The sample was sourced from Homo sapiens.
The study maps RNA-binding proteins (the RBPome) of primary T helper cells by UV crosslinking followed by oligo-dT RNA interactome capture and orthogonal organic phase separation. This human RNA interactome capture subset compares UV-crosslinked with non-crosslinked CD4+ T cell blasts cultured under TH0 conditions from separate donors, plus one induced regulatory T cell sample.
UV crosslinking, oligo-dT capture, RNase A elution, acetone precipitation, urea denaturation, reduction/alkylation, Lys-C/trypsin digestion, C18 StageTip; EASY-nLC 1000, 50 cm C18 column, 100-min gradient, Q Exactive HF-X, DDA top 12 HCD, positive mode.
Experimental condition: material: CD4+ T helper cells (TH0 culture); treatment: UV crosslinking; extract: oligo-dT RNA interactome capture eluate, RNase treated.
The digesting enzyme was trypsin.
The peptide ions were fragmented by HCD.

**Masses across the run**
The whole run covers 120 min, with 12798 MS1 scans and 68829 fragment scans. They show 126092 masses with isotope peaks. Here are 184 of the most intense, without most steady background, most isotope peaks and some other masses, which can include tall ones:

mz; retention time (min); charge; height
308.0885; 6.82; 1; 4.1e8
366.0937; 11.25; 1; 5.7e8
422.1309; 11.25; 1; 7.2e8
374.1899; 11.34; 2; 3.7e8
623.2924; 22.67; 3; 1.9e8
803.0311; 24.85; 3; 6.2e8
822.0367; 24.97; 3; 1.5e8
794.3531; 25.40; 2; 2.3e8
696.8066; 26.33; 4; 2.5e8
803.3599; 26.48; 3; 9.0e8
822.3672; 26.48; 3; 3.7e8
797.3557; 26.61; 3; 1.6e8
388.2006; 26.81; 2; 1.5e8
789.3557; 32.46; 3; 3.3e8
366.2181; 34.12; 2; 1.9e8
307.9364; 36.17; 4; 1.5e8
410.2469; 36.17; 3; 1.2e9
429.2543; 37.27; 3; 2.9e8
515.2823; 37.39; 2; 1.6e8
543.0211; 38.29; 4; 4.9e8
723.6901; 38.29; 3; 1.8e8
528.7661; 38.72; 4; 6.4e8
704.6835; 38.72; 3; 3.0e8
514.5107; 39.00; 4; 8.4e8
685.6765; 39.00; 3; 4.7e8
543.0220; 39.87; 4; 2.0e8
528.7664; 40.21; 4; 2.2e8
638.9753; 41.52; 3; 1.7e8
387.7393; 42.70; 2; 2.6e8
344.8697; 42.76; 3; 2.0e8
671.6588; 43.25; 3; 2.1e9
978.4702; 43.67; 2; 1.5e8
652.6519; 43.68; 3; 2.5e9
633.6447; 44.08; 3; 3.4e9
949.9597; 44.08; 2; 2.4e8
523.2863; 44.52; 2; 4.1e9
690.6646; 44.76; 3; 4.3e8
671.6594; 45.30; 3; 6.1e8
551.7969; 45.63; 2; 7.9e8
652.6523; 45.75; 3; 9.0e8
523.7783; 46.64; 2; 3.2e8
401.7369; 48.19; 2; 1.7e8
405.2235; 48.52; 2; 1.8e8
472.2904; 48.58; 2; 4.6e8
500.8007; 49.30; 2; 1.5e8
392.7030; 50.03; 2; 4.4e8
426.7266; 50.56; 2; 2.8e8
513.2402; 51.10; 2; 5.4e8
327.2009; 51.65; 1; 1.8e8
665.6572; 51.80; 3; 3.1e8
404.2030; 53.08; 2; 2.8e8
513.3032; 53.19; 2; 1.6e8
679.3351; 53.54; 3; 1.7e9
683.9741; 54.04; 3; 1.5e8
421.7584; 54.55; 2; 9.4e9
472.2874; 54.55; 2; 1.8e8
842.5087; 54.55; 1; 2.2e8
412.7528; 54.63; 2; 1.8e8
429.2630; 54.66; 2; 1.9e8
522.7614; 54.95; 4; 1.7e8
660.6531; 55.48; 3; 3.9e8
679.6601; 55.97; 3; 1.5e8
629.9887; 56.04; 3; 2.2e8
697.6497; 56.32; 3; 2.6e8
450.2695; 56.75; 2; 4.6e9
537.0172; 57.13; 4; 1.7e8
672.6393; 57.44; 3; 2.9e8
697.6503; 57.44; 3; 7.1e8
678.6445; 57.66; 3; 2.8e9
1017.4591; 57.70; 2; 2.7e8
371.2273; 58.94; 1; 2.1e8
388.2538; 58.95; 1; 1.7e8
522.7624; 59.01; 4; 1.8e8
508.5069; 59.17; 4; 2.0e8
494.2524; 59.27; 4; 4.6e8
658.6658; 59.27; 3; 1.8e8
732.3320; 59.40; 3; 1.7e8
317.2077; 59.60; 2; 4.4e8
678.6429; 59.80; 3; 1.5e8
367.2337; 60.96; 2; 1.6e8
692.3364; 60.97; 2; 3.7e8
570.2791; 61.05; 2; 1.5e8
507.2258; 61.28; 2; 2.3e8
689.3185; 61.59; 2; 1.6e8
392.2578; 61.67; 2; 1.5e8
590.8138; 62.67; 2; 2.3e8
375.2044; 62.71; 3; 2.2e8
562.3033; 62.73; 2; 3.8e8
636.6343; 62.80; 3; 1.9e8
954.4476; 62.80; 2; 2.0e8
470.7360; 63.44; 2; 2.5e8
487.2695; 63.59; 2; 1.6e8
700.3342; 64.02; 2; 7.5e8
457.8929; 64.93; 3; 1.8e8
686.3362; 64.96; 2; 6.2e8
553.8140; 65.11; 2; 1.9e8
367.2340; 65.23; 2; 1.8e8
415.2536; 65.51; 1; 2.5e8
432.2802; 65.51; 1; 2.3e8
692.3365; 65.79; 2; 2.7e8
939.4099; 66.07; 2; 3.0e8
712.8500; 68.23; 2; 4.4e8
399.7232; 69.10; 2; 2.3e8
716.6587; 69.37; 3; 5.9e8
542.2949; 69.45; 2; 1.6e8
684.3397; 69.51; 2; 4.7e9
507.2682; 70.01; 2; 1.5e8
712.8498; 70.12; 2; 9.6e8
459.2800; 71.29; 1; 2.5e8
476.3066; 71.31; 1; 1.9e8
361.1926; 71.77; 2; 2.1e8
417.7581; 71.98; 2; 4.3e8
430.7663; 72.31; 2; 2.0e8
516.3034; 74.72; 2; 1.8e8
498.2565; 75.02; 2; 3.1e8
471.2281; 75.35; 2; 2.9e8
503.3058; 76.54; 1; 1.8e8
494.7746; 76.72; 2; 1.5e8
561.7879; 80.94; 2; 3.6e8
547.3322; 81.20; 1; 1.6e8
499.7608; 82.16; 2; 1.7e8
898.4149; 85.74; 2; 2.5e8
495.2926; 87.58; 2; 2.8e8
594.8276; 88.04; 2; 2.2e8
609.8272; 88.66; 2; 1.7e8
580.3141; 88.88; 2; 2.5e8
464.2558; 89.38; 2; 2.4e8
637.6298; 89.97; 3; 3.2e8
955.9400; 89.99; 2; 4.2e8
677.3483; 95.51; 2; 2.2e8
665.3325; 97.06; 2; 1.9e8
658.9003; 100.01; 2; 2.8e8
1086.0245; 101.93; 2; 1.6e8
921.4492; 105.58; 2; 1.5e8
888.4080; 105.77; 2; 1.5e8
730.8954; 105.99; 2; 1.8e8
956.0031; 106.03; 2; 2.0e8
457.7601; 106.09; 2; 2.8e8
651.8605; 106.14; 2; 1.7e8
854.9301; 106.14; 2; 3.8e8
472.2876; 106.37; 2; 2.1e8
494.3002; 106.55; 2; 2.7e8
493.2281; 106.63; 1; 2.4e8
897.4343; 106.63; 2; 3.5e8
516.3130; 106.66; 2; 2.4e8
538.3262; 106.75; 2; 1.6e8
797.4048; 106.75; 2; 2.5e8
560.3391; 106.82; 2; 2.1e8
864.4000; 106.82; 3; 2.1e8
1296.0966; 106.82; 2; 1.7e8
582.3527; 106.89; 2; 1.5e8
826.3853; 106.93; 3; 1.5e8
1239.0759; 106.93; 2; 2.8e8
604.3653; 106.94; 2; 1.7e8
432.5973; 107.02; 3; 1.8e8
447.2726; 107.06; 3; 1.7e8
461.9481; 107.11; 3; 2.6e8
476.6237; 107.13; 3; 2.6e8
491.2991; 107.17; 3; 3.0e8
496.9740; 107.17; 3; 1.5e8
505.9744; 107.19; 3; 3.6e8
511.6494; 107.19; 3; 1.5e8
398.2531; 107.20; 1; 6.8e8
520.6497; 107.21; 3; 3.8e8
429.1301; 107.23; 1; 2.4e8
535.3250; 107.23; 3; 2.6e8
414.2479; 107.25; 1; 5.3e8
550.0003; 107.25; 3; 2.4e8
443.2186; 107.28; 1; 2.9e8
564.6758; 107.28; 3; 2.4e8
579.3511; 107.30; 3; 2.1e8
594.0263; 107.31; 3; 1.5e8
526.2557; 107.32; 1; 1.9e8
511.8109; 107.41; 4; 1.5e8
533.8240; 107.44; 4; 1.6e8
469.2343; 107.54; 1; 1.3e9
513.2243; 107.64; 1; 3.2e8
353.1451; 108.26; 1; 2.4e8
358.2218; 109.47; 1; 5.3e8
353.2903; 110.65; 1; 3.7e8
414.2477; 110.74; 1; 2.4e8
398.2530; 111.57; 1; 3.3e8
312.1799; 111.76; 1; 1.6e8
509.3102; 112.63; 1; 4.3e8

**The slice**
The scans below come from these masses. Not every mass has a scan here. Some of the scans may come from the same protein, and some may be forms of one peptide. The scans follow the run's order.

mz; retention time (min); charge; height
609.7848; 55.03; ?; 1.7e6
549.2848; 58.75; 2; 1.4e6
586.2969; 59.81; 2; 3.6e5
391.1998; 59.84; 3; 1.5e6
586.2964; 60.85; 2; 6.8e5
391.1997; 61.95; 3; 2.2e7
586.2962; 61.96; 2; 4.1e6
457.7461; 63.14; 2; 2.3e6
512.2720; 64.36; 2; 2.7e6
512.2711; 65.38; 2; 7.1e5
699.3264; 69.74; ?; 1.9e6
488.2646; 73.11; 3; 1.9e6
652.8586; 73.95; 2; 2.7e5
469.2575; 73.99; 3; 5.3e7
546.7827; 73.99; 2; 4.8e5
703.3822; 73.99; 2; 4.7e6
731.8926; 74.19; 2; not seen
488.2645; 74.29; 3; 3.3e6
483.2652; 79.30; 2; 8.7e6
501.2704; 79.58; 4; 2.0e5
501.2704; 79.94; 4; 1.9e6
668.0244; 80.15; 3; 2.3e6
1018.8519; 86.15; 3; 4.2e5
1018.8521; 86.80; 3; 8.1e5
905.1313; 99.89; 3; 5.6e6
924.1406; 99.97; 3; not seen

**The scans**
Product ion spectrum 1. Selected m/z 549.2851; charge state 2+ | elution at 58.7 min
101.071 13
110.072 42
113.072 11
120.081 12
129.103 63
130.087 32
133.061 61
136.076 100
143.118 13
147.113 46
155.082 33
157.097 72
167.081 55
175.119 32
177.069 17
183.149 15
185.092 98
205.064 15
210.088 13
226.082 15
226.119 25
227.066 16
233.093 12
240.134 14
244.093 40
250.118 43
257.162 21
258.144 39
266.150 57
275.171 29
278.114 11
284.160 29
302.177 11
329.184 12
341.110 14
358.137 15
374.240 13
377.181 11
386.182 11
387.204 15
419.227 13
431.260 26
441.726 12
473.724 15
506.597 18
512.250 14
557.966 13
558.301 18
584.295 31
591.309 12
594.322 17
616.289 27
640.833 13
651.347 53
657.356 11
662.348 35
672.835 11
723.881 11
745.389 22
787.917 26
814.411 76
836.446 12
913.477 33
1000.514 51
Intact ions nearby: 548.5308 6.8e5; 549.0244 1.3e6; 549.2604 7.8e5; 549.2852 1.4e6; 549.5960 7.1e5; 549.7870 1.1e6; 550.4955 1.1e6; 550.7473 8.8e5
Ranking:
* PSVYGYGVQK: 99%
Fragment matches:
147.11 → y1
275.17 → y2
374.24 → y3
431.26 → y4
594.32 → y5
651.35 → y6
814.41 → y7
913.48 → y8
1000.51 → y9
185.09 → b2
284.16 → b3
129.10 → y1-H2O
130.09 → y1-NH3
257.16 → y2-H2O
258.14 → y2-NH3
167.08 → b2-H2O
266.15 → b3-H2O
157.10 → a2
278.11 → int(GYG)
377.18 → int(GYGV)
101.07 → imm(Q)
136.08 → imm(Y)

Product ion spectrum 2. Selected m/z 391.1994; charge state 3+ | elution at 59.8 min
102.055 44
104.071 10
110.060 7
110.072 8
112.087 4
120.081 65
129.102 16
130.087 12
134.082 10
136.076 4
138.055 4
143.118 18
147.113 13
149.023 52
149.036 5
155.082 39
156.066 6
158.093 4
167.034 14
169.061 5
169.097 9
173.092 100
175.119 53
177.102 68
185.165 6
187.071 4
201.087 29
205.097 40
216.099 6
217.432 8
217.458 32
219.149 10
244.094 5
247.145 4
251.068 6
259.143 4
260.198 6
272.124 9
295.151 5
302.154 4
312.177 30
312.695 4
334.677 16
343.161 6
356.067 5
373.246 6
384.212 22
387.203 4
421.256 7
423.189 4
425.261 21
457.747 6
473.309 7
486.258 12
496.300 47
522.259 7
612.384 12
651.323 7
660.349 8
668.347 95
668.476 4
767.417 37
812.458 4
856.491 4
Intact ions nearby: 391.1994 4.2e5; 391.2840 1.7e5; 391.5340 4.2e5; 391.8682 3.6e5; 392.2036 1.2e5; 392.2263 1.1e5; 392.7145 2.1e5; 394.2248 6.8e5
Ranking:
* AEGFVD(cam)ALHR: 90%
Fragment matches:
175.12 → y1
312.18 → y2
425.26 → y3
496.30 → y4
668.35 → y5
334.68 → y5^2
767.42 → y6
384.21 → y6^2
457.75 → y7^2
486.26 → y8^2
201.09 → b2
158.09 → y1-NH3
295.15 → y2-NH3
651.32 → y5-NH3
173.09 → a2
169.06 → int(EG-H2O)
177.10 → int(GF-CO)
187.07 → int(EG)
205.10 → int(GF)
216.10 → int(D(cam)A-CO)
219.15 → int(FV-CO)
244.09 → int(D(cam)A)
247.15 → int(FV)
272.12 → int(VD(cam))
343.16 → int(VD(cam)A)
102.06 → imm(E)
110.07 → imm(H)
112.09 → imm(R-NH3)
120.08 → imm(F)

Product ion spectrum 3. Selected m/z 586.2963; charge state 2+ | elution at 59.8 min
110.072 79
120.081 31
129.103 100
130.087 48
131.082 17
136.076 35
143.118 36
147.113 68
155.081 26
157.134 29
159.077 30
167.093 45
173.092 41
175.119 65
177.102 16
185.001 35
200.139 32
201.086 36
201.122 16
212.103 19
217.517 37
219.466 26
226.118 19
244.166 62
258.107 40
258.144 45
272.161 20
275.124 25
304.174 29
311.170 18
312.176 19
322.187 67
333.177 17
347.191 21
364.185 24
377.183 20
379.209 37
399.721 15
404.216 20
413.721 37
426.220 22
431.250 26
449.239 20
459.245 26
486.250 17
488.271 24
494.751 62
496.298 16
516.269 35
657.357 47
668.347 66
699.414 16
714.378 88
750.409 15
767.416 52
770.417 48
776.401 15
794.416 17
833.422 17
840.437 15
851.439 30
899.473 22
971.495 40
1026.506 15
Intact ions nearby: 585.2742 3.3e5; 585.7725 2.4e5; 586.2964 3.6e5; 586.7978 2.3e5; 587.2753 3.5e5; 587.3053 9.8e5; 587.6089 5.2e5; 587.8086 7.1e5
The same neutral mass as scan 2, at another charge and at about the same time. The peaks in common include scan 2's b2, y1, y2, y4, y5, y6 and y8^2.
Ranking:
* AEGFVD(cam)ALHR: 90%
Fragment matches:
175.12 → y1
312.18 → y2
496.30 → y4
668.35 → y5
767.42 → y6
971.50 → y8
486.25 → y8^2
201.09 → b2
258.11 → b3
449.24 → y7-NH3^2
173.09 → a2
322.19 → int(ALH)
110.07 → imm(H)
120.08 → imm(F)

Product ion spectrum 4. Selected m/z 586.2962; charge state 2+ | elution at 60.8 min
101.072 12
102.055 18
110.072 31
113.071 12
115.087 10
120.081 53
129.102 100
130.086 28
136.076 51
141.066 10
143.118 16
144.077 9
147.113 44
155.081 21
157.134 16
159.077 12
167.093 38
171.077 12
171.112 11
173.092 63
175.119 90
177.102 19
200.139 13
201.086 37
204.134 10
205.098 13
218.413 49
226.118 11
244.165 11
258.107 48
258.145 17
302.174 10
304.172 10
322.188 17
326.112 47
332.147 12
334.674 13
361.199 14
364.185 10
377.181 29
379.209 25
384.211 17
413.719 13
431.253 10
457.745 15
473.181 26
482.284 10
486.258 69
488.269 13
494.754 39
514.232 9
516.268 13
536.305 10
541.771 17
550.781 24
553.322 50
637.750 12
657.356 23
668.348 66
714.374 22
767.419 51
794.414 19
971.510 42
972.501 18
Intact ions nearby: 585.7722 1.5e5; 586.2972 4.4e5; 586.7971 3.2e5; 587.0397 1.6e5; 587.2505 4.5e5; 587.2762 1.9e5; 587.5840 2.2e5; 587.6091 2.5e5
Same precursor as scan 3. A modification may sit on another residue here, which would move the fragments between the two sites. Recurring here: scan 3's b2, b3, y1, y5, y6, y8 and y8^2.
Ranking:
* AEGFVDALH(cam)R: 75%
Fragment matches:
175.12 → y1
482.28 → y3
553.32 → y4
668.35 → y5
334.67 → y5^2
767.42 → y6
384.21 → y6^2
457.75 → y7^2
971.51 → y8
486.26 → y8^2
550.78 → y9^2
201.09 → b2
258.11 → b3
541.77 → y9-H2O^2
173.09 → a2
177.10 → int(GF-CO)
205.10 → int(GF)
379.21 → int(ALH(cam))
102.06 → imm(E)
110.07 → imm(H)
120.08 → imm(F)

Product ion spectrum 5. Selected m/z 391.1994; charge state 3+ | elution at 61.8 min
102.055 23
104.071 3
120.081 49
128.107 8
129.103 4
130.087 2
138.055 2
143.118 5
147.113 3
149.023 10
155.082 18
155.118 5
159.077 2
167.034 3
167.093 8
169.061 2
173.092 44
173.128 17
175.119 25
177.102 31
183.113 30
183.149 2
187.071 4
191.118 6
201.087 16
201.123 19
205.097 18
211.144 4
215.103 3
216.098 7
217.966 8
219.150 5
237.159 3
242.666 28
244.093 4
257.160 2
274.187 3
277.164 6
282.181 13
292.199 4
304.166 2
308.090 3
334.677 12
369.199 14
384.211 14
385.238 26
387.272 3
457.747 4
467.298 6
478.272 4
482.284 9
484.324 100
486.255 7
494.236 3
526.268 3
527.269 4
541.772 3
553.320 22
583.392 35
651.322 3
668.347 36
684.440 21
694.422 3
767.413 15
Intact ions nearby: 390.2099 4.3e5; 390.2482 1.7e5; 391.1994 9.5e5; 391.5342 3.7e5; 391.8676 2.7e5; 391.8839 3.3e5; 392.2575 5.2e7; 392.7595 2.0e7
Same precursor as scan 2, but 2 min later. A modification may sit on another residue here, which would move the fragments between the two sites. The peaks in common include scan 2's b2, y1, y5, y5^2, y6, y6^2, y7^2 and y8^2.
Ranking:
* AEGFVDALH(cam)R: 90%
Fragment matches:
175.12 → y1
369.20 → y2
482.28 → y3
553.32 → y4
277.16 → y4^2
668.35 → y5
334.68 → y5^2
767.41 → y6
384.21 → y6^2
457.75 → y7^2
486.26 → y8^2
201.09 → b2
651.32 → y5-NH3
541.77 → y9-H2O^2
173.09 → a2
304.17 → int(GFV)
494.24 → int(DALH(cam))
102.06 → imm(E)
120.08 → imm(F)

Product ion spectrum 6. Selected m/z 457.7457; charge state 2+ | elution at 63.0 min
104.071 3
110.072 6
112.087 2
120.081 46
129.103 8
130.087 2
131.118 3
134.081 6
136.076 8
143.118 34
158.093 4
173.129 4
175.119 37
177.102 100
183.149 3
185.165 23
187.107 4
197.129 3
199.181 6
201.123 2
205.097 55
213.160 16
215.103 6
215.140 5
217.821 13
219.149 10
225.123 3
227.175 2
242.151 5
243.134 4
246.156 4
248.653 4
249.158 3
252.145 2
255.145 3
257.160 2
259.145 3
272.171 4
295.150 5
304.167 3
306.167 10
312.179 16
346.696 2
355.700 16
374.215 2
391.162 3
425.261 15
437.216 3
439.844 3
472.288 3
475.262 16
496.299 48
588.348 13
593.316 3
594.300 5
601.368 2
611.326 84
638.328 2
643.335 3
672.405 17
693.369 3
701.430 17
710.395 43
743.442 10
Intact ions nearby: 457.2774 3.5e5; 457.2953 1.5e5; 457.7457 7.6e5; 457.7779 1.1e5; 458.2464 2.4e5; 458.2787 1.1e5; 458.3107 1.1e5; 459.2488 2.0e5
Compared with scan 2, this peptide measures about 257.10 Da lighter. Shared peaks include that scan's y1, y2, y3 and y4.
Ranking:
* GFVDALHR: 99%
Fragment matches:
175.12 → y1
312.18 → y2
425.26 → y3
496.30 → y4
248.65 → y4^2
611.33 → y5
306.17 → y5^2
710.40 → y6
355.70 → y6^2
205.10 → b2
304.17 → b3
158.09 → y1-NH3
295.15 → y2-NH3
593.32 → y5-H2O
594.30 → y5-NH3
693.37 → y6-NH3
346.70 → y6-H2O^2
177.10 → a2
187.11 → int(VD-CO)
215.10 → int(VD)
437.22 → int(DALH)
110.07 → imm(H)
112.09 → imm(R-NH3)
120.08 → imm(F)

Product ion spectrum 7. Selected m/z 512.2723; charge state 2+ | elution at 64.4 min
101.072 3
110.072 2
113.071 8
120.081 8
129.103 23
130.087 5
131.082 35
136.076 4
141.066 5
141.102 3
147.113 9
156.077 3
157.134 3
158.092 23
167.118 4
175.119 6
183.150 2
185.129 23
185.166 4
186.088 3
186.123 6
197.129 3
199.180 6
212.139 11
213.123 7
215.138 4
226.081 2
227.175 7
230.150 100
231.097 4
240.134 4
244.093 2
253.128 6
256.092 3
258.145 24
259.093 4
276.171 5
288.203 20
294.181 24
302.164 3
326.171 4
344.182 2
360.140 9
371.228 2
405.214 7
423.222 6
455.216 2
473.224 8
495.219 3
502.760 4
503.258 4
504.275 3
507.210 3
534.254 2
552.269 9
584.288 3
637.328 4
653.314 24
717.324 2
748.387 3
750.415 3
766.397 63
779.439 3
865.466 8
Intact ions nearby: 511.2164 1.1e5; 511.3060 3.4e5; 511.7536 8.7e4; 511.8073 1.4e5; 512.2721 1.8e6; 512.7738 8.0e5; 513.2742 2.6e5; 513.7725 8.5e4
Ranking:
* (cam)-TVITEEFK: 85%
Fragment matches:
147.11 → y1
294.18 → y2
423.22 → y3
552.27 → y4
653.31 → y5
766.40 → y6
865.47 → y7
258.15 → b2
371.23 → b3
129.10 → y1-H2O
130.09 → y1-NH3
276.17 → y2-H2O
405.21 → y3-H2O
534.25 → y4-H2O
748.39 → y6-H2O
240.13 → b2-H2O
131.08 → a1
230.15 → a2
197.13 → int(IT-H2O)
215.14 → int(IT)
231.10 → int(TE)
259.09 → int(EE)
326.17 → int(ITE-H2O)
344.18 → int(ITE)
360.14 → int(TEE)
473.22 → int(ITEE)
507.21 → int(TEEF)
120.08 → imm(F)

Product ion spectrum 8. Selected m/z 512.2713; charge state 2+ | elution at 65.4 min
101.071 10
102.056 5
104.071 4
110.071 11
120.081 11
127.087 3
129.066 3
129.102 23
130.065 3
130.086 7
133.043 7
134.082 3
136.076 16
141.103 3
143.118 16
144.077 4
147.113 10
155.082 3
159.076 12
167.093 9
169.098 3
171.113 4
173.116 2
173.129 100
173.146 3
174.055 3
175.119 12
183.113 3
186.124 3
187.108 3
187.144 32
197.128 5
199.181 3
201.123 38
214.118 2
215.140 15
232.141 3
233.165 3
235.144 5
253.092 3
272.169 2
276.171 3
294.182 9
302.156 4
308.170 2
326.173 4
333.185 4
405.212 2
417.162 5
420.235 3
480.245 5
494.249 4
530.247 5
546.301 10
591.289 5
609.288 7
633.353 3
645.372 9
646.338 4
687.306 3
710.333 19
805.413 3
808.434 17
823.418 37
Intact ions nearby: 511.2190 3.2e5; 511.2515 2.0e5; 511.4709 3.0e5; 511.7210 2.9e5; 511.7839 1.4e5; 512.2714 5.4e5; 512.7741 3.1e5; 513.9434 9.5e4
Ranking:
* TVITEE(cam)FK: 65%
* TVITE(cam)EFK: 10%
Same sequence; the site is what is uncertain.
Fragment matches (top candidate):
147.11 → y1
294.18 → y2
480.25 → y3
609.29 → y4
710.33 → y5
823.42 → y6
201.12 → b2
129.10 → y1-H2O
130.09 → y1-NH3
276.17 → y2-H2O
805.41 → y6-H2O
183.11 → b2-H2O
173.13 → a2
187.14 → int(IT-CO)
197.13 → int(IT-H2O)
215.14 → int(IT)
417.16 → int(TEE(cam))
530.25 → int(ITEE(cam))
102.06 → imm(E)
120.08 → imm(F)

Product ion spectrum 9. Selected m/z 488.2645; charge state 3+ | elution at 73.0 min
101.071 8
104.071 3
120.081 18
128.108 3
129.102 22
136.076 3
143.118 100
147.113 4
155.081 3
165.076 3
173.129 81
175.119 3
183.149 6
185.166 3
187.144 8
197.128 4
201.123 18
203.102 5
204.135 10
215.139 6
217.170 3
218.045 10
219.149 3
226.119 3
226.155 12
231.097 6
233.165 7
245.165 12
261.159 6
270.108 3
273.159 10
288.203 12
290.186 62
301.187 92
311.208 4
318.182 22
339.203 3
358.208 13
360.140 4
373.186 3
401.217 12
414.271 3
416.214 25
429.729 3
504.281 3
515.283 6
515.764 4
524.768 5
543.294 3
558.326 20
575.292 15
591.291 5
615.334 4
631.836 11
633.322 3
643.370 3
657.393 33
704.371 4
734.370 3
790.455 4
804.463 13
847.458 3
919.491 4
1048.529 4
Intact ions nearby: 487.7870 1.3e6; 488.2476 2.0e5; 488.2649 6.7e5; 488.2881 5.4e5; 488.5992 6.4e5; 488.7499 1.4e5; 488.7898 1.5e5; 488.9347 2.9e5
Ranking:
* TVITEEFKVPD(cam)K: 75%
Fragment matches:
147.11 → y1
416.21 → y3
515.28 → y4
643.37 → y5
790.46 → y6
919.49 → y7
1048.53 → y8
524.77 → y8^2
575.29 → y9^2
631.84 → y10^2
201.12 → b2
129.10 → y1-H2O
515.76 → y8-H2O^2
173.13 → a2
360.14 → int(TEE)
504.28 → int(EFKV)
120.08 → imm(F)

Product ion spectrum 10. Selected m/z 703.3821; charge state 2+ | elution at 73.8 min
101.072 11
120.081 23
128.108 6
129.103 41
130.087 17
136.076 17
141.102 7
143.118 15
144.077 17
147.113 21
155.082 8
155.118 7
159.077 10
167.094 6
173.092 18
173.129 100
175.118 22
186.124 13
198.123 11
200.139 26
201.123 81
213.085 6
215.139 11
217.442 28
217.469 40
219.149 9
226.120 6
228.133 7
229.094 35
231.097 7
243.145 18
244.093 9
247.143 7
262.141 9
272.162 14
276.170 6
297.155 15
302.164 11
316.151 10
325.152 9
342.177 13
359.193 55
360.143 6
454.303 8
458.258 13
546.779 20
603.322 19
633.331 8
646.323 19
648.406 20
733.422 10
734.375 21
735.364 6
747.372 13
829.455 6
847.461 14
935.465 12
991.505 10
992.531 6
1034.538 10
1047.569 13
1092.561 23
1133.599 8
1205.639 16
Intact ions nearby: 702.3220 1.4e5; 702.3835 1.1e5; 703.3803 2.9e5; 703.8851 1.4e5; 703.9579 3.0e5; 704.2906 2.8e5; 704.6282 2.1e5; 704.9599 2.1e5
Ranking:
* TVITEEFKVPDK: 99%
Fragment matches:
147.11 → y1
262.14 → y2
359.19 → y3
458.26 → y4
733.42 → y6
991.51 → y8
1092.56 → y9
546.78 → y9^2
1205.64 → y10
603.32 → y10^2
201.12 → b2
1047.57 → b9
129.10 → y1-H2O
130.09 → y1-NH3
173.13 → a2
120.08 → imm(F)

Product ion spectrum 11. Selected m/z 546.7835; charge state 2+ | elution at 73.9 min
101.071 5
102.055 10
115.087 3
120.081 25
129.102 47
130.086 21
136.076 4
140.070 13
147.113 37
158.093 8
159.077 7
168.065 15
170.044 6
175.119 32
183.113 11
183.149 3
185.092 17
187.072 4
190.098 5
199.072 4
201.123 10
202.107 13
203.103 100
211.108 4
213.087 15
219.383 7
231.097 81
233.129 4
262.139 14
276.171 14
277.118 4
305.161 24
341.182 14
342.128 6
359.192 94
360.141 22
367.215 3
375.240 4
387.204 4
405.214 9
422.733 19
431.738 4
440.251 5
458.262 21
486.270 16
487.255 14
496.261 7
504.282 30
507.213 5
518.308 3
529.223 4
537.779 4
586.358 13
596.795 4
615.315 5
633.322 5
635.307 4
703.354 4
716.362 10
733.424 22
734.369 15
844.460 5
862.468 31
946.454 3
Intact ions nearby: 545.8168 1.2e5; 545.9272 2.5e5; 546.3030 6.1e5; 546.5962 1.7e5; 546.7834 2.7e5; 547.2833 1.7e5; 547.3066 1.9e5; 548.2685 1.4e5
Against scan 10, the neutral mass is about 313.20 Da lighter. The two peak together, so the shorter may have broken off the longer in the ion source. Recurring here: that scan's y1, y2, y3, y4 and y6. Shifted by that mass: scan 10's b9 to 734.37 (b6 here).
Ranking:
* TEEFKVPDK: 99%
Fragment matches:
147.11 → y1
262.14 → y2
359.19 → y3
458.26 → y4
586.36 → y5
733.42 → y6
367.22 → y6^2
862.47 → y7
431.74 → y7^2
496.26 → y8^2
231.10 → b2
360.14 → b3
507.21 → b4
635.31 → b5
734.37 → b6
946.45 → b8
129.10 → y1-H2O
130.09 → y1-NH3
341.18 → y3-H2O
440.25 → y4-H2O
844.46 → y7-H2O
422.73 → y7-H2O^2
487.26 → y8-H2O^2
213.09 → b2-H2O
342.13 → b3-H2O
716.36 → b6-H2O
203.10 → a2
537.78 → precursor-H2O^2
276.17 → int(FK)
277.12 → int(EF)
375.24 → int(FKV)
387.20 → int(EFK-H2O)
405.21 → int(EFK)
504.28 → int(EFKV)
102.06 → imm(E)
120.08 → imm(F)

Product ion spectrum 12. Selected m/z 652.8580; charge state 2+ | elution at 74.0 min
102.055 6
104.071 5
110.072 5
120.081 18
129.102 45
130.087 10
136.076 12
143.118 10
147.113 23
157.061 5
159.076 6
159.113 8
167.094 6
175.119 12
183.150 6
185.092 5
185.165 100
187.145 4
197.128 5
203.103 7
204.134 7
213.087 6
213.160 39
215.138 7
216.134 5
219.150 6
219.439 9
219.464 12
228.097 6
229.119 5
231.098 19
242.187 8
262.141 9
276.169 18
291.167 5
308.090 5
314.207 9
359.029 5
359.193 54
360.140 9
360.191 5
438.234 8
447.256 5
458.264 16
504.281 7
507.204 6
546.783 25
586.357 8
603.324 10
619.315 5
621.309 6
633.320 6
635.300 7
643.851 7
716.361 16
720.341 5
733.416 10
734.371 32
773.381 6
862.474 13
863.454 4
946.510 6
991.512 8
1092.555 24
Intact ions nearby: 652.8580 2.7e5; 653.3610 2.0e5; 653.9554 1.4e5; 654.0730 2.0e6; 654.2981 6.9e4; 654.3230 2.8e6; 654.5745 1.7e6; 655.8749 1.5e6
Relative to scan 10, the neutral mass is about 101.05 Da lighter. The peaks in common include that scan's y2, y3, y4, y6, y8, y9, y9^2 and y10^2.
Ranking:
* VITEEFKVPDK: 99%
Fragment matches:
147.11 → y1
262.14 → y2
359.19 → y3
458.26 → y4
586.36 → y5
733.42 → y6
862.47 → y7
991.51 → y8
1092.56 → y9
546.78 → y9^2
603.32 → y10^2
213.16 → b2
314.21 → b3
129.10 → y1-H2O
130.09 → y1-NH3
185.17 → a2
643.85 → precursor-H2O^2
185.09 → int(PD-CO)
187.15 → int(IT-CO)
197.13 → int(VP)
203.10 → int(TE-CO)
213.09 → int(PD)
215.14 → int(IT)
231.10 → int(TE)
276.17 → int(FK)
360.14 → int(TEE)
504.28 → int(EFKV)
102.06 → imm(E)
120.08 → imm(F)

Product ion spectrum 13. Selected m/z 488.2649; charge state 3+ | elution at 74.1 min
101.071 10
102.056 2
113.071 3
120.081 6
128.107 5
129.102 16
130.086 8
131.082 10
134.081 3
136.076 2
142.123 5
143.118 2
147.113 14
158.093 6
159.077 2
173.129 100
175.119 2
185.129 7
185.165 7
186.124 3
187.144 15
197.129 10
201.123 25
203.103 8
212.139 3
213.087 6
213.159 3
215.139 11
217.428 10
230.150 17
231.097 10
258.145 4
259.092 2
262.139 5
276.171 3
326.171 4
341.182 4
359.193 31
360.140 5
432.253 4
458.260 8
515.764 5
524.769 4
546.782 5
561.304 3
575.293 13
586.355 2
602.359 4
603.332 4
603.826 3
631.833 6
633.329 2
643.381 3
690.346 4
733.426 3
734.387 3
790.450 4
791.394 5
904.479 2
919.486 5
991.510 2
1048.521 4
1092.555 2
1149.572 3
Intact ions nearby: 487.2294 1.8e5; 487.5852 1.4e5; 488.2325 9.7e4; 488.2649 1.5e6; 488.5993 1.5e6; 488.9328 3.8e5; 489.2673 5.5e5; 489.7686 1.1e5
Compared with scan 10, this peptide measures about 57.02 Da heavier. Shared peaks include that scan's b2, y1, y2, y3, y4 and y6. Shifted by that mass, divided by the ion's charge: that scan's y8 to 1048.52, y9 to 1149.57, y9^2 to 575.29, y10^2 to 631.83.
Ranking:
* TVITEE(cam)FKVPDK: 70%
Fragment matches:
147.11 → y1
262.14 → y2
359.19 → y3
458.26 → y4
586.36 → y5
733.43 → y6
919.49 → y7
1048.52 → y8
524.77 → y8^2
1149.57 → y9
575.29 → y9^2
631.83 → y10^2
201.12 → b2
129.10 → y1-H2O
130.09 → y1-NH3
341.18 → y3-H2O
515.76 → y8-H2O^2
173.13 → a2
185.17 → int(VI-CO)
187.14 → int(IT-CO)
197.13 → int(VP)
203.10 → int(TE-CO)
213.09 → int(PD)
213.16 → int(VI)
215.14 → int(IT)
231.10 → int(TE)
276.17 → int(FK)
561.30 → int(E(cam)FKV)
102.06 → imm(E)
120.08 → imm(F)

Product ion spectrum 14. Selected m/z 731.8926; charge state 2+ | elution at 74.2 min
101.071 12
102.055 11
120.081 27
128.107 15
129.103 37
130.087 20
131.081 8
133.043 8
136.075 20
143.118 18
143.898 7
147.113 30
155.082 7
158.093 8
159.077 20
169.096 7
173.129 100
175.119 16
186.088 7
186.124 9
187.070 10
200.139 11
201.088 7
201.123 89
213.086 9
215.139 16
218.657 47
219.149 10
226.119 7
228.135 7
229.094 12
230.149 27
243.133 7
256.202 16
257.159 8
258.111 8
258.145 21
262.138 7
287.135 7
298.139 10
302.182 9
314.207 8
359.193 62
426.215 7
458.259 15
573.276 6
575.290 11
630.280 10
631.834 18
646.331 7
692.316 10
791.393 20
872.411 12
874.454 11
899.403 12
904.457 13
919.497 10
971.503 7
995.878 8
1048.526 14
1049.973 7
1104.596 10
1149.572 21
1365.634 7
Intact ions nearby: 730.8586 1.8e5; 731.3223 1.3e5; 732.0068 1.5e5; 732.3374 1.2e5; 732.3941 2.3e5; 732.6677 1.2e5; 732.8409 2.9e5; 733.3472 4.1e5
Relative to scan 10, this peptide measures about 57.02 Da heavier. Recurring here: that scan's b2, y1, y2, y3 and y4. Moved by the same mass, divided by the ion's charge: that scan's b9 to 1104.60, y8 to 1048.53, y9 to 1149.57, y9^2 to 575.29, y10^2 to 631.83.
Ranking:
* TVITEE(cam)FKVPDK: 60%
* TVITEEFK(cam)VPDK: 5%
* TVITE(cam)EFKVPDK: 5%
Same sequence; the site is what is uncertain.
Fragment matches (top candidate):
147.11 → y1
262.14 → y2
359.19 → y3
458.26 → y4
919.50 → y7
1048.53 → y8
1149.57 → y9
575.29 → y9^2
631.83 → y10^2
201.12 → b2
314.21 → b3
1104.60 → b9
129.10 → y1-H2O
130.09 → y1-NH3
173.13 → a2
213.09 → int(PD)
215.14 → int(IT)
102.06 → imm(E)
120.08 → imm(F)

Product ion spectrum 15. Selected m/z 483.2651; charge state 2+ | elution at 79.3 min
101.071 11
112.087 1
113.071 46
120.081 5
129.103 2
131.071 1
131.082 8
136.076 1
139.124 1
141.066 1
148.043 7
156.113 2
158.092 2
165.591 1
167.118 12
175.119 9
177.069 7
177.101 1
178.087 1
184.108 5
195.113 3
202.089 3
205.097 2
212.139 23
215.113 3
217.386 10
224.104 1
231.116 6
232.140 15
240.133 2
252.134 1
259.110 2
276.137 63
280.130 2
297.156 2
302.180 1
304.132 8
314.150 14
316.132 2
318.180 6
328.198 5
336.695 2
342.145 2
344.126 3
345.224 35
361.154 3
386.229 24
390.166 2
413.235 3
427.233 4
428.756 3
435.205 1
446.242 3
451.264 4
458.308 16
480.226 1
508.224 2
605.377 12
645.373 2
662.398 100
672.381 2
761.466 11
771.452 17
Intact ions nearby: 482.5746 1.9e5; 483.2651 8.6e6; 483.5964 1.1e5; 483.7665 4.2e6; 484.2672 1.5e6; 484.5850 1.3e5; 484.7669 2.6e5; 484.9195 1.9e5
Ranking:
* (cam)-M(ox)VGFIIGR: 90%
Fragment matches:
175.12 → y1
232.14 → y2
345.22 → y3
458.31 → y4
605.38 → y5
662.40 → y6
761.47 → y7
304.13 → b2
361.15 → b3
508.22 → b4
158.09 → y1-NH3
215.11 → y2-NH3
328.20 → y3-NH3
645.37 → y6-NH3
240.13 → b2-CH4SO
297.16 → b3-CH4SO
177.07 → a1
276.14 → a2
480.23 → a4
451.26 → precursor-CH4SO^2
177.10 → int(GF-CO)
205.10 → int(GF)
318.18 → int(GFI)
112.09 → imm(R-NH3)
120.08 → imm(F)

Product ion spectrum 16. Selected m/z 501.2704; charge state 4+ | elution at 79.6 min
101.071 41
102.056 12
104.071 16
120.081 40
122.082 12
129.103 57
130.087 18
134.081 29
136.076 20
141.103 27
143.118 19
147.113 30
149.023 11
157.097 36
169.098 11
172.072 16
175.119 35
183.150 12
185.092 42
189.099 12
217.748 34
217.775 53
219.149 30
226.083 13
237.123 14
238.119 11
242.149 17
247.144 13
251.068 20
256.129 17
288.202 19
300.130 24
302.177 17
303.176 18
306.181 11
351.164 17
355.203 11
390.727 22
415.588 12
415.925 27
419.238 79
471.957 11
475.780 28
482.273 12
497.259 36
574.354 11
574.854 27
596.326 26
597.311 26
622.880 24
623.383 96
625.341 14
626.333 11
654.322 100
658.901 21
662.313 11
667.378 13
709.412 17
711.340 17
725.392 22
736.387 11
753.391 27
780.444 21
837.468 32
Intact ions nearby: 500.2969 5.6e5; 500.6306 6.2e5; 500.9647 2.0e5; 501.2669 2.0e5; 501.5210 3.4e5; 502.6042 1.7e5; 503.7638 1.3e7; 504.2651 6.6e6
Ranking:
* RPLDDGVGNQLGALVH(cam)QR: 90%
Fragment matches:
175.12 → y1
303.18 → y2
497.26 → y3
596.33 → y4
709.41 → y5
780.44 → y6
390.73 → y6^2
837.47 → y7
419.24 → y7^2
475.78 → y8^2
625.34 → y11^2
482.27 → b4
654.32 → b6
753.39 → b7
725.39 → a7
242.15 → int(LGA)
300.13 → int(GNQ)
101.07 → imm(Q)

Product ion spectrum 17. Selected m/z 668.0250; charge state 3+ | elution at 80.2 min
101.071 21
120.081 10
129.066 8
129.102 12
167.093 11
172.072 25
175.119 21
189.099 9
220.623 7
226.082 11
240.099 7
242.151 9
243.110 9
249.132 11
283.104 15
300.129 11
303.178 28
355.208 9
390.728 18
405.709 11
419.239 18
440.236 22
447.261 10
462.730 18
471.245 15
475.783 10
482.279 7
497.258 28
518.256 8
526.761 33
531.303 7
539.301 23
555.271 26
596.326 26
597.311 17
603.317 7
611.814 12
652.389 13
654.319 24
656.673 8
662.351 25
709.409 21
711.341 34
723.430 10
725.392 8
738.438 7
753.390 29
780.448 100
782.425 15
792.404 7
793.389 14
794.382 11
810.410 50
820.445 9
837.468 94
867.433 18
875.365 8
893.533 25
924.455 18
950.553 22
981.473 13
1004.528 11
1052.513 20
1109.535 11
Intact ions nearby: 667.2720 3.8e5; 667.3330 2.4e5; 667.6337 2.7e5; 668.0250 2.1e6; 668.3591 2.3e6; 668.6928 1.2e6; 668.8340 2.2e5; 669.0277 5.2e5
Same neutral mass as scan 16, in a different charge state. Recurring here: that scan's y3, y4, y5, y6, y6^2, y7, y7^2 and y8^2.
Ranking:
* RPLDDGVGNQLGALVH(cam)QR: 70%
Fragment matches:
175.12 → y1
303.18 → y2
497.26 → y3
249.13 → y3^2
596.33 → y4
709.41 → y5
355.21 → y5^2
780.45 → y6
390.73 → y6^2
837.47 → y7
419.24 → y7^2
950.55 → y8
475.78 → y8^2
654.32 → b6
753.39 → b7
810.41 → b8
405.71 → b8^2
924.46 → b9
462.73 → b9^2
1052.51 → b10
526.76 → b10^2
611.81 → b12^2
820.45 → y7-NH3
792.40 → b8-H2O
793.39 → b8-NH3
725.39 → a7
662.35 → precursor-NH3^3
129.07 → int(GA)
172.07 → int(GN)
242.15 → int(QL)
243.11 → int(NQ)
300.13 → int(GNQ)
101.07 → imm(Q)

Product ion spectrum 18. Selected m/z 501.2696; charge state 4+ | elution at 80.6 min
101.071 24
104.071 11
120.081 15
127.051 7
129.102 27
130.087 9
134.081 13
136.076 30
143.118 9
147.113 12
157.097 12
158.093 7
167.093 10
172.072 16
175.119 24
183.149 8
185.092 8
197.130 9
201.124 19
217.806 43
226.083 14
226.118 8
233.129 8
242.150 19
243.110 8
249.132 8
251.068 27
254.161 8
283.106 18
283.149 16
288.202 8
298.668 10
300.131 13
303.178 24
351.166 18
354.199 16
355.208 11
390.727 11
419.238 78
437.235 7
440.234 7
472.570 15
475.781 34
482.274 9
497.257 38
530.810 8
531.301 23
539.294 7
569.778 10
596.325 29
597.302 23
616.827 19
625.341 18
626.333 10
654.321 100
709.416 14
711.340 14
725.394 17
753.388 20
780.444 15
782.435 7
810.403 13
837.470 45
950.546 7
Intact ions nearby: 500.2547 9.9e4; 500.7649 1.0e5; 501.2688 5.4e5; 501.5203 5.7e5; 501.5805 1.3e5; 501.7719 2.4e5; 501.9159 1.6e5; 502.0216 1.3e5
Same precursor as scan 16. The peaks in common include scan 16's y4, y5, y6, y6^2, y7, y7^2, y8^2 and y11^2.
Ranking:
* RPLDDGVGNQLGALVH(cam)QR: 90%
Fragment matches:
175.12 → y1
303.18 → y2
497.26 → y3
249.13 → y3^2
596.33 → y4
298.67 → y4^2
709.42 → y5
355.21 → y5^2
780.44 → y6
390.73 → y6^2
837.47 → y7
419.24 → y7^2
950.55 → y8
475.78 → y8^2
625.34 → y11^2
254.16 → b2
482.27 → b4
597.30 → b5
654.32 → b6
753.39 → b7
810.40 → b8
158.09 → y1-NH3
531.30 → y9-NH3^2
616.83 → y11-NH3^2
233.13 → b4-NH3^2
725.39 → a7
129.10 → int(GV-CO)
157.10 → int(GV)
172.07 → int(GN)
242.15 → int(QL)
243.11 → int(NQ)
300.13 → int(GNQ)
101.07 → imm(Q)

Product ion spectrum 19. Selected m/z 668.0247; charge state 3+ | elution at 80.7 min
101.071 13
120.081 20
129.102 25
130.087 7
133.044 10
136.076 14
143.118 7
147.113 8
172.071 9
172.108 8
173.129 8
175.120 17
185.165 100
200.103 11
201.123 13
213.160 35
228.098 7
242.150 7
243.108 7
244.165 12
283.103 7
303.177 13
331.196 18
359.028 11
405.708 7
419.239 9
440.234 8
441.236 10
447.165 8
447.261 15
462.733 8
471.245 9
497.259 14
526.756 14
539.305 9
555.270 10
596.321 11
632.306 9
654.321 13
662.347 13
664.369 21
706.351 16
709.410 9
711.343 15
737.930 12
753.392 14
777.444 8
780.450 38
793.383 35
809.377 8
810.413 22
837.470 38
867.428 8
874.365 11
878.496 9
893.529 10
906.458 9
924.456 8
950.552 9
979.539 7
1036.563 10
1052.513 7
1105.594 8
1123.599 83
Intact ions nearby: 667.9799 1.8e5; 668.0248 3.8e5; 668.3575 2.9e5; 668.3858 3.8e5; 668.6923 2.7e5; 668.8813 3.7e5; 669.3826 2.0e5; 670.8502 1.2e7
The same neutral mass as scan 16, at another charge. Shared peaks include scan 16's y1, y2, y3, y4, y5, y6, y7 and y7^2.
Ranking:
* RPLDDGVGNQLGALVH(cam)QR: 75%
Fragment matches:
175.12 → y1
303.18 → y2
497.26 → y3
596.32 → y4
709.41 → y5
780.45 → y6
837.47 → y7
419.24 → y7^2
950.55 → y8
654.32 → b6
753.39 → b7
810.41 → b8
405.71 → b8^2
924.46 → b9
462.73 → b9^2
1052.51 → b10
526.76 → b10^2
793.38 → b8-NH3
662.35 → precursor-NH3^3
242.15 → int(LGA)
101.07 → imm(Q)

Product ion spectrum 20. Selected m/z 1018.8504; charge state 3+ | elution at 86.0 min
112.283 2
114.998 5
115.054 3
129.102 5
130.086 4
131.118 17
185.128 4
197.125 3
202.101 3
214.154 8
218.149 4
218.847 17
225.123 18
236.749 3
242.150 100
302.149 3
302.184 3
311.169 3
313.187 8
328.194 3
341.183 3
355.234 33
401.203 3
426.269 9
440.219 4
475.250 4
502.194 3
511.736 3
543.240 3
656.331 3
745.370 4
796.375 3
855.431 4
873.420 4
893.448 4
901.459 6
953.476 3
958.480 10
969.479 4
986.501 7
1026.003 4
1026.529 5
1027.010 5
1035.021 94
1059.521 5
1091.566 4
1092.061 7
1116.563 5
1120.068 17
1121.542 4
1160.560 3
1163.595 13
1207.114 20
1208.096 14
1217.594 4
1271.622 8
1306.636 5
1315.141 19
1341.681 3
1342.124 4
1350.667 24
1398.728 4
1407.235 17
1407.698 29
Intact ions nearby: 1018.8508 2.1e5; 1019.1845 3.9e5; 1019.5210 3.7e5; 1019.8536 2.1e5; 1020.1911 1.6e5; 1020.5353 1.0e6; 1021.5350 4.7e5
Ranking:
* IQIASESSGIPERPC(cam)VLTGTPE(cam)SIEQAK: 55%
* IQIASESSGIPE(cam)RPC(cam)VLTGTPESIEQAK: 10%
Same sequence; the site is what is uncertain.
Fragment matches (top candidate):
218.15 → y2
475.25 → y4
958.48 → y8
1059.52 → y9
1116.56 → y10
1217.59 → y11
1035.02 → y18^2
1091.57 → y19^2
1120.07 → y20^2
1163.60 → y21^2
1207.11 → y22^2
1271.62 → y23^2
1315.14 → y24^2
1350.67 → y25^2
242.15 → b2
355.23 → b3
426.27 → b4
873.42 → b9
986.50 → b10
129.10 → y1-H2O
130.09 → y1-NH3
328.19 → y3-H2O
1026.00 → y18-H2O^2
1306.64 → y24-NH3^2
1342.12 → y25-NH3^2
225.12 → b2-NH3
855.43 → b9-H2O
969.48 → b10-NH3
214.15 → a2
185.13 → int(IA)
313.19 → int(QIA)
401.20 → int(IASE)
1092.06 → y19^2 13C

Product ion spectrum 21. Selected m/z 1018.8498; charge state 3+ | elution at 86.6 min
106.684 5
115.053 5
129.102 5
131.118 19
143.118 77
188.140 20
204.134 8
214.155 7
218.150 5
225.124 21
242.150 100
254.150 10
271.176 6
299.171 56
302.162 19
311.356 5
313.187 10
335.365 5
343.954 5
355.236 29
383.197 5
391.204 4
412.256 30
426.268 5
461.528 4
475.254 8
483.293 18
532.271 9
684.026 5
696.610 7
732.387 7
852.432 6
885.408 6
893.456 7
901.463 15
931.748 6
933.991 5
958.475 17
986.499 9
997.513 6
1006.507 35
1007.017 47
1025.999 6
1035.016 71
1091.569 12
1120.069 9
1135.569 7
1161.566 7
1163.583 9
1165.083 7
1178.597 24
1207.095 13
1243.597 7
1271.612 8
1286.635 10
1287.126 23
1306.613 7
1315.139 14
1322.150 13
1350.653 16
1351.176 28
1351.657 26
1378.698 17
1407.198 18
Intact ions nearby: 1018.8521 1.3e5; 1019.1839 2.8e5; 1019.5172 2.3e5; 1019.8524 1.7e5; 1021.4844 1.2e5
Ranking:
* IQIASESSGIPERPC(cam)VLTGTPESIE(cam)QAK: 35%
Fragment matches:
218.15 → y2
532.27 → y4
732.39 → y6
958.48 → y8
1035.02 → y18^2
1091.57 → y19^2
1120.07 → y20^2
1163.58 → y21^2
1207.10 → y22^2
1271.61 → y23^2
1315.14 → y24^2
1350.65 → y25^2
1407.20 → y26^2
242.15 → b2
355.24 → b3
426.27 → b4
986.50 → b10
129.10 → y1-H2O
1026.00 → y18-H2O^2
1306.61 → y24-NH3^2
225.12 → b2-NH3
214.16 → a2
313.19 → int(QIA)

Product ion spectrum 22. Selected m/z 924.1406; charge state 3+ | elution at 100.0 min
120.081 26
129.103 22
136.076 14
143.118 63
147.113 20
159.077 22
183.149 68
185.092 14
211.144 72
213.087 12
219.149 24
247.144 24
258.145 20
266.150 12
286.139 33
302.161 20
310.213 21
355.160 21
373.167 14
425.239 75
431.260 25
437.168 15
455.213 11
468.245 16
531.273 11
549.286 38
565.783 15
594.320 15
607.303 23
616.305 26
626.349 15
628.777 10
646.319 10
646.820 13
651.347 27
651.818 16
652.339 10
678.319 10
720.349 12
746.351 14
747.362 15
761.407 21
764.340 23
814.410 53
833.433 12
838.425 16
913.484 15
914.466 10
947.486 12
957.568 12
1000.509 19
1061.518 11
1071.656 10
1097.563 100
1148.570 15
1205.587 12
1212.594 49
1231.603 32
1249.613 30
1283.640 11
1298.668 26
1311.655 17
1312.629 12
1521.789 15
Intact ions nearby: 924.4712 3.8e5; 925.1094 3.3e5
Ranking:
* ID(cam)SIPHLNNSTPLVDPSVYGYGVQK: 40%
* (cam)-IDSIPHLNNSTPLVDPSVYGYGVQK: 30%
Same sequence; the site is what is uncertain.
Fragment matches (top candidate):
147.11 → y1
431.26 → y4
594.32 → y5
651.35 → y6
814.41 → y7
913.48 → y8
1000.51 → y9
1097.56 → y10
549.29 → y10^2
1212.59 → y11
1311.66 → y12
1521.79 → y14
761.41 → y14^2
286.14 → b2
373.17 → b3
947.49 → b8
531.27 → b9^2
1148.57 → b10
1249.61 → b11
129.10 → y1-H2O
355.16 → b3-H2O
468.25 → b4-H2O
565.78 → b10-H2O^2
1231.60 → b11-H2O
616.31 → b11-H2O^2
258.15 → a2
183.15 → int(IP-CO)
185.09 → int(PS)
211.14 → int(IP)
213.09 → int(DP)
310.21 → int(PLV)
425.24 → int(PLVD)
136.08 → imm(Y)

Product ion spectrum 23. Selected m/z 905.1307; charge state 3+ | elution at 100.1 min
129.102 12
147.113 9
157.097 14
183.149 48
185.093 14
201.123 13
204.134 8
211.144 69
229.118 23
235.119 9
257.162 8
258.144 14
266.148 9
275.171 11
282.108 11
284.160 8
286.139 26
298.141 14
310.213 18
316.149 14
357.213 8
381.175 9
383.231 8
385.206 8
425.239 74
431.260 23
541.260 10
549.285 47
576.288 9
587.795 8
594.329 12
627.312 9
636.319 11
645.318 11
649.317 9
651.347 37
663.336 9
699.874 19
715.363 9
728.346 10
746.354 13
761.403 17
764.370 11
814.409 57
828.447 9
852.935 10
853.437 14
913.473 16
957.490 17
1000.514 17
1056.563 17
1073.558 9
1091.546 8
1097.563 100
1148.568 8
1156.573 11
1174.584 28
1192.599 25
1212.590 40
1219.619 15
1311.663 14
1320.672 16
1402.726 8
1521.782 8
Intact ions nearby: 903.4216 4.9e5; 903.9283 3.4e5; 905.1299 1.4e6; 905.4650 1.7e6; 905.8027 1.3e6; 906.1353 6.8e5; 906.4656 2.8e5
Compared with scan 1, the neutral mass is about 1615.81 Da heavier. The peaks in common include that scan's y1, y2, y4, y5, y6, y7, y8 and y9.
Ranking:
* IDSIPHLNNSTPLVDPSVYGYGVQK: 99%
Fragment matches:
147.11 → y1
275.17 → y2
431.26 → y4
594.33 → y5
651.35 → y6
814.41 → y7
913.47 → y8
1000.51 → y9
1097.56 → y10
549.29 → y10^2
1212.59 → y11
1311.66 → y12
1521.78 → y14
761.40 → y14^2
229.12 → b2
316.15 → b3
663.34 → b6
1091.55 → b10
1192.60 → b11
645.32 → b12^2
1402.73 → b13
129.10 → y1-H2O
257.16 → y2-H2O
258.14 → y2-NH3
357.21 → y3-NH3
298.14 → b3-H2O
1174.58 → b11-H2O
587.80 → b11-H2O^2
636.32 → b12-H2O^2
201.12 → a2
157.10 → int(GV)
183.15 → int(IP-CO)
185.09 → int(PS)
211.14 → int(IP)
235.12 → int(PH)
266.15 → int(PSV-H2O)
284.16 → int(PSV)
286.14 → int(STP)
310.21 → int(PLV)
425.24 → int(PLVD)
576.29 → int(PHLNN)

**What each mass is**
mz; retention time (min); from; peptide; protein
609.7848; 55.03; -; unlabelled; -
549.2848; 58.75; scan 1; PSVYGYGVQK; FUBP3
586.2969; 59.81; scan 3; AEGFVD(cam)ALHR; FUBP3
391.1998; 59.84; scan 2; AEGFVD(cam)ALHR; FUBP3
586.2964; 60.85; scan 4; AEGFVDALH(cam)R (uncertain); FUBP3, if the peptide is right
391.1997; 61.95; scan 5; AEGFVDALH(cam)R; FUBP3
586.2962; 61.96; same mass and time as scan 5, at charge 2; AEGFVDALH(cam)R; FUBP3
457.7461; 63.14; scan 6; GFVDALHR; FUBP3
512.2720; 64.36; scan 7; (cam)-TVITEEFK; FUBP3
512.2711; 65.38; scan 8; TVITEE(cam)FK (uncertain); FUBP3, if the peptide is right
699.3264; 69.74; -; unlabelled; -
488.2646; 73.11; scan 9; TVITEEFKVPD(cam)K (uncertain); FUBP3, if the peptide is right
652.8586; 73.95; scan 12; VITEEFKVPDK; FUBP3
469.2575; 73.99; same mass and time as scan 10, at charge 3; TVITEEFKVPDK; FUBP3
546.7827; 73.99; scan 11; TEEFKVPDK; FUBP3
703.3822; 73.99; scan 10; TVITEEFKVPDK; FUBP3
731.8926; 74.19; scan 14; TVITEE(cam)FKVPDK (uncertain); FUBP3, if the peptide is right
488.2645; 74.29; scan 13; TVITEE(cam)FKVPDK (uncertain); FUBP3, if the peptide is right
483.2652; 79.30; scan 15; (cam)-M(ox)VGFIIGR; FUBP3 (or a close relative)
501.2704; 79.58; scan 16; RPLDDGVGNQLGALVH(cam)QR; FUBP3
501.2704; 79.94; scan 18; RPLDDGVGNQLGALVH(cam)QR; FUBP3
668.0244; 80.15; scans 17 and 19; RPLDDGVGNQLGALVH(cam)QR (uncertain); FUBP3, if the peptide is right
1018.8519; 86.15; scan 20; IQIASESSGIPERPC(cam)VLTGTPE(cam)SIEQAK (uncertain); FUBP3, if the peptide is right
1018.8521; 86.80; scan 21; IQIASESSGIPERPC(cam)VLTGTPESIE(cam)QAK (only a guess); FUBP3, if the peptide is right
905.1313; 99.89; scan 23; IDSIPHLNNSTPLVDPSVYGYGVQK; FUBP3
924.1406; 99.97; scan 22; ID(cam)SIPHLNNSTPLVDPSVYGYGVQK (only a guess); FUBP3, if the peptide is right

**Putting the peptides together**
- Scans 1, 2, 3, 5, 6, 7, 10, 11, 12, 15, 16, 18 and 23: 10 peptides of Far upstream element-binding protein 3 (FUBP3, Q96I24). These scans cover residues 16-25 and 33-95 of its 572 residues. 1 of the peptides could also come from a close relative. Scans 4, 8, 9, 13, 14, 17, 19, 20, 21 and 22 may belong here too.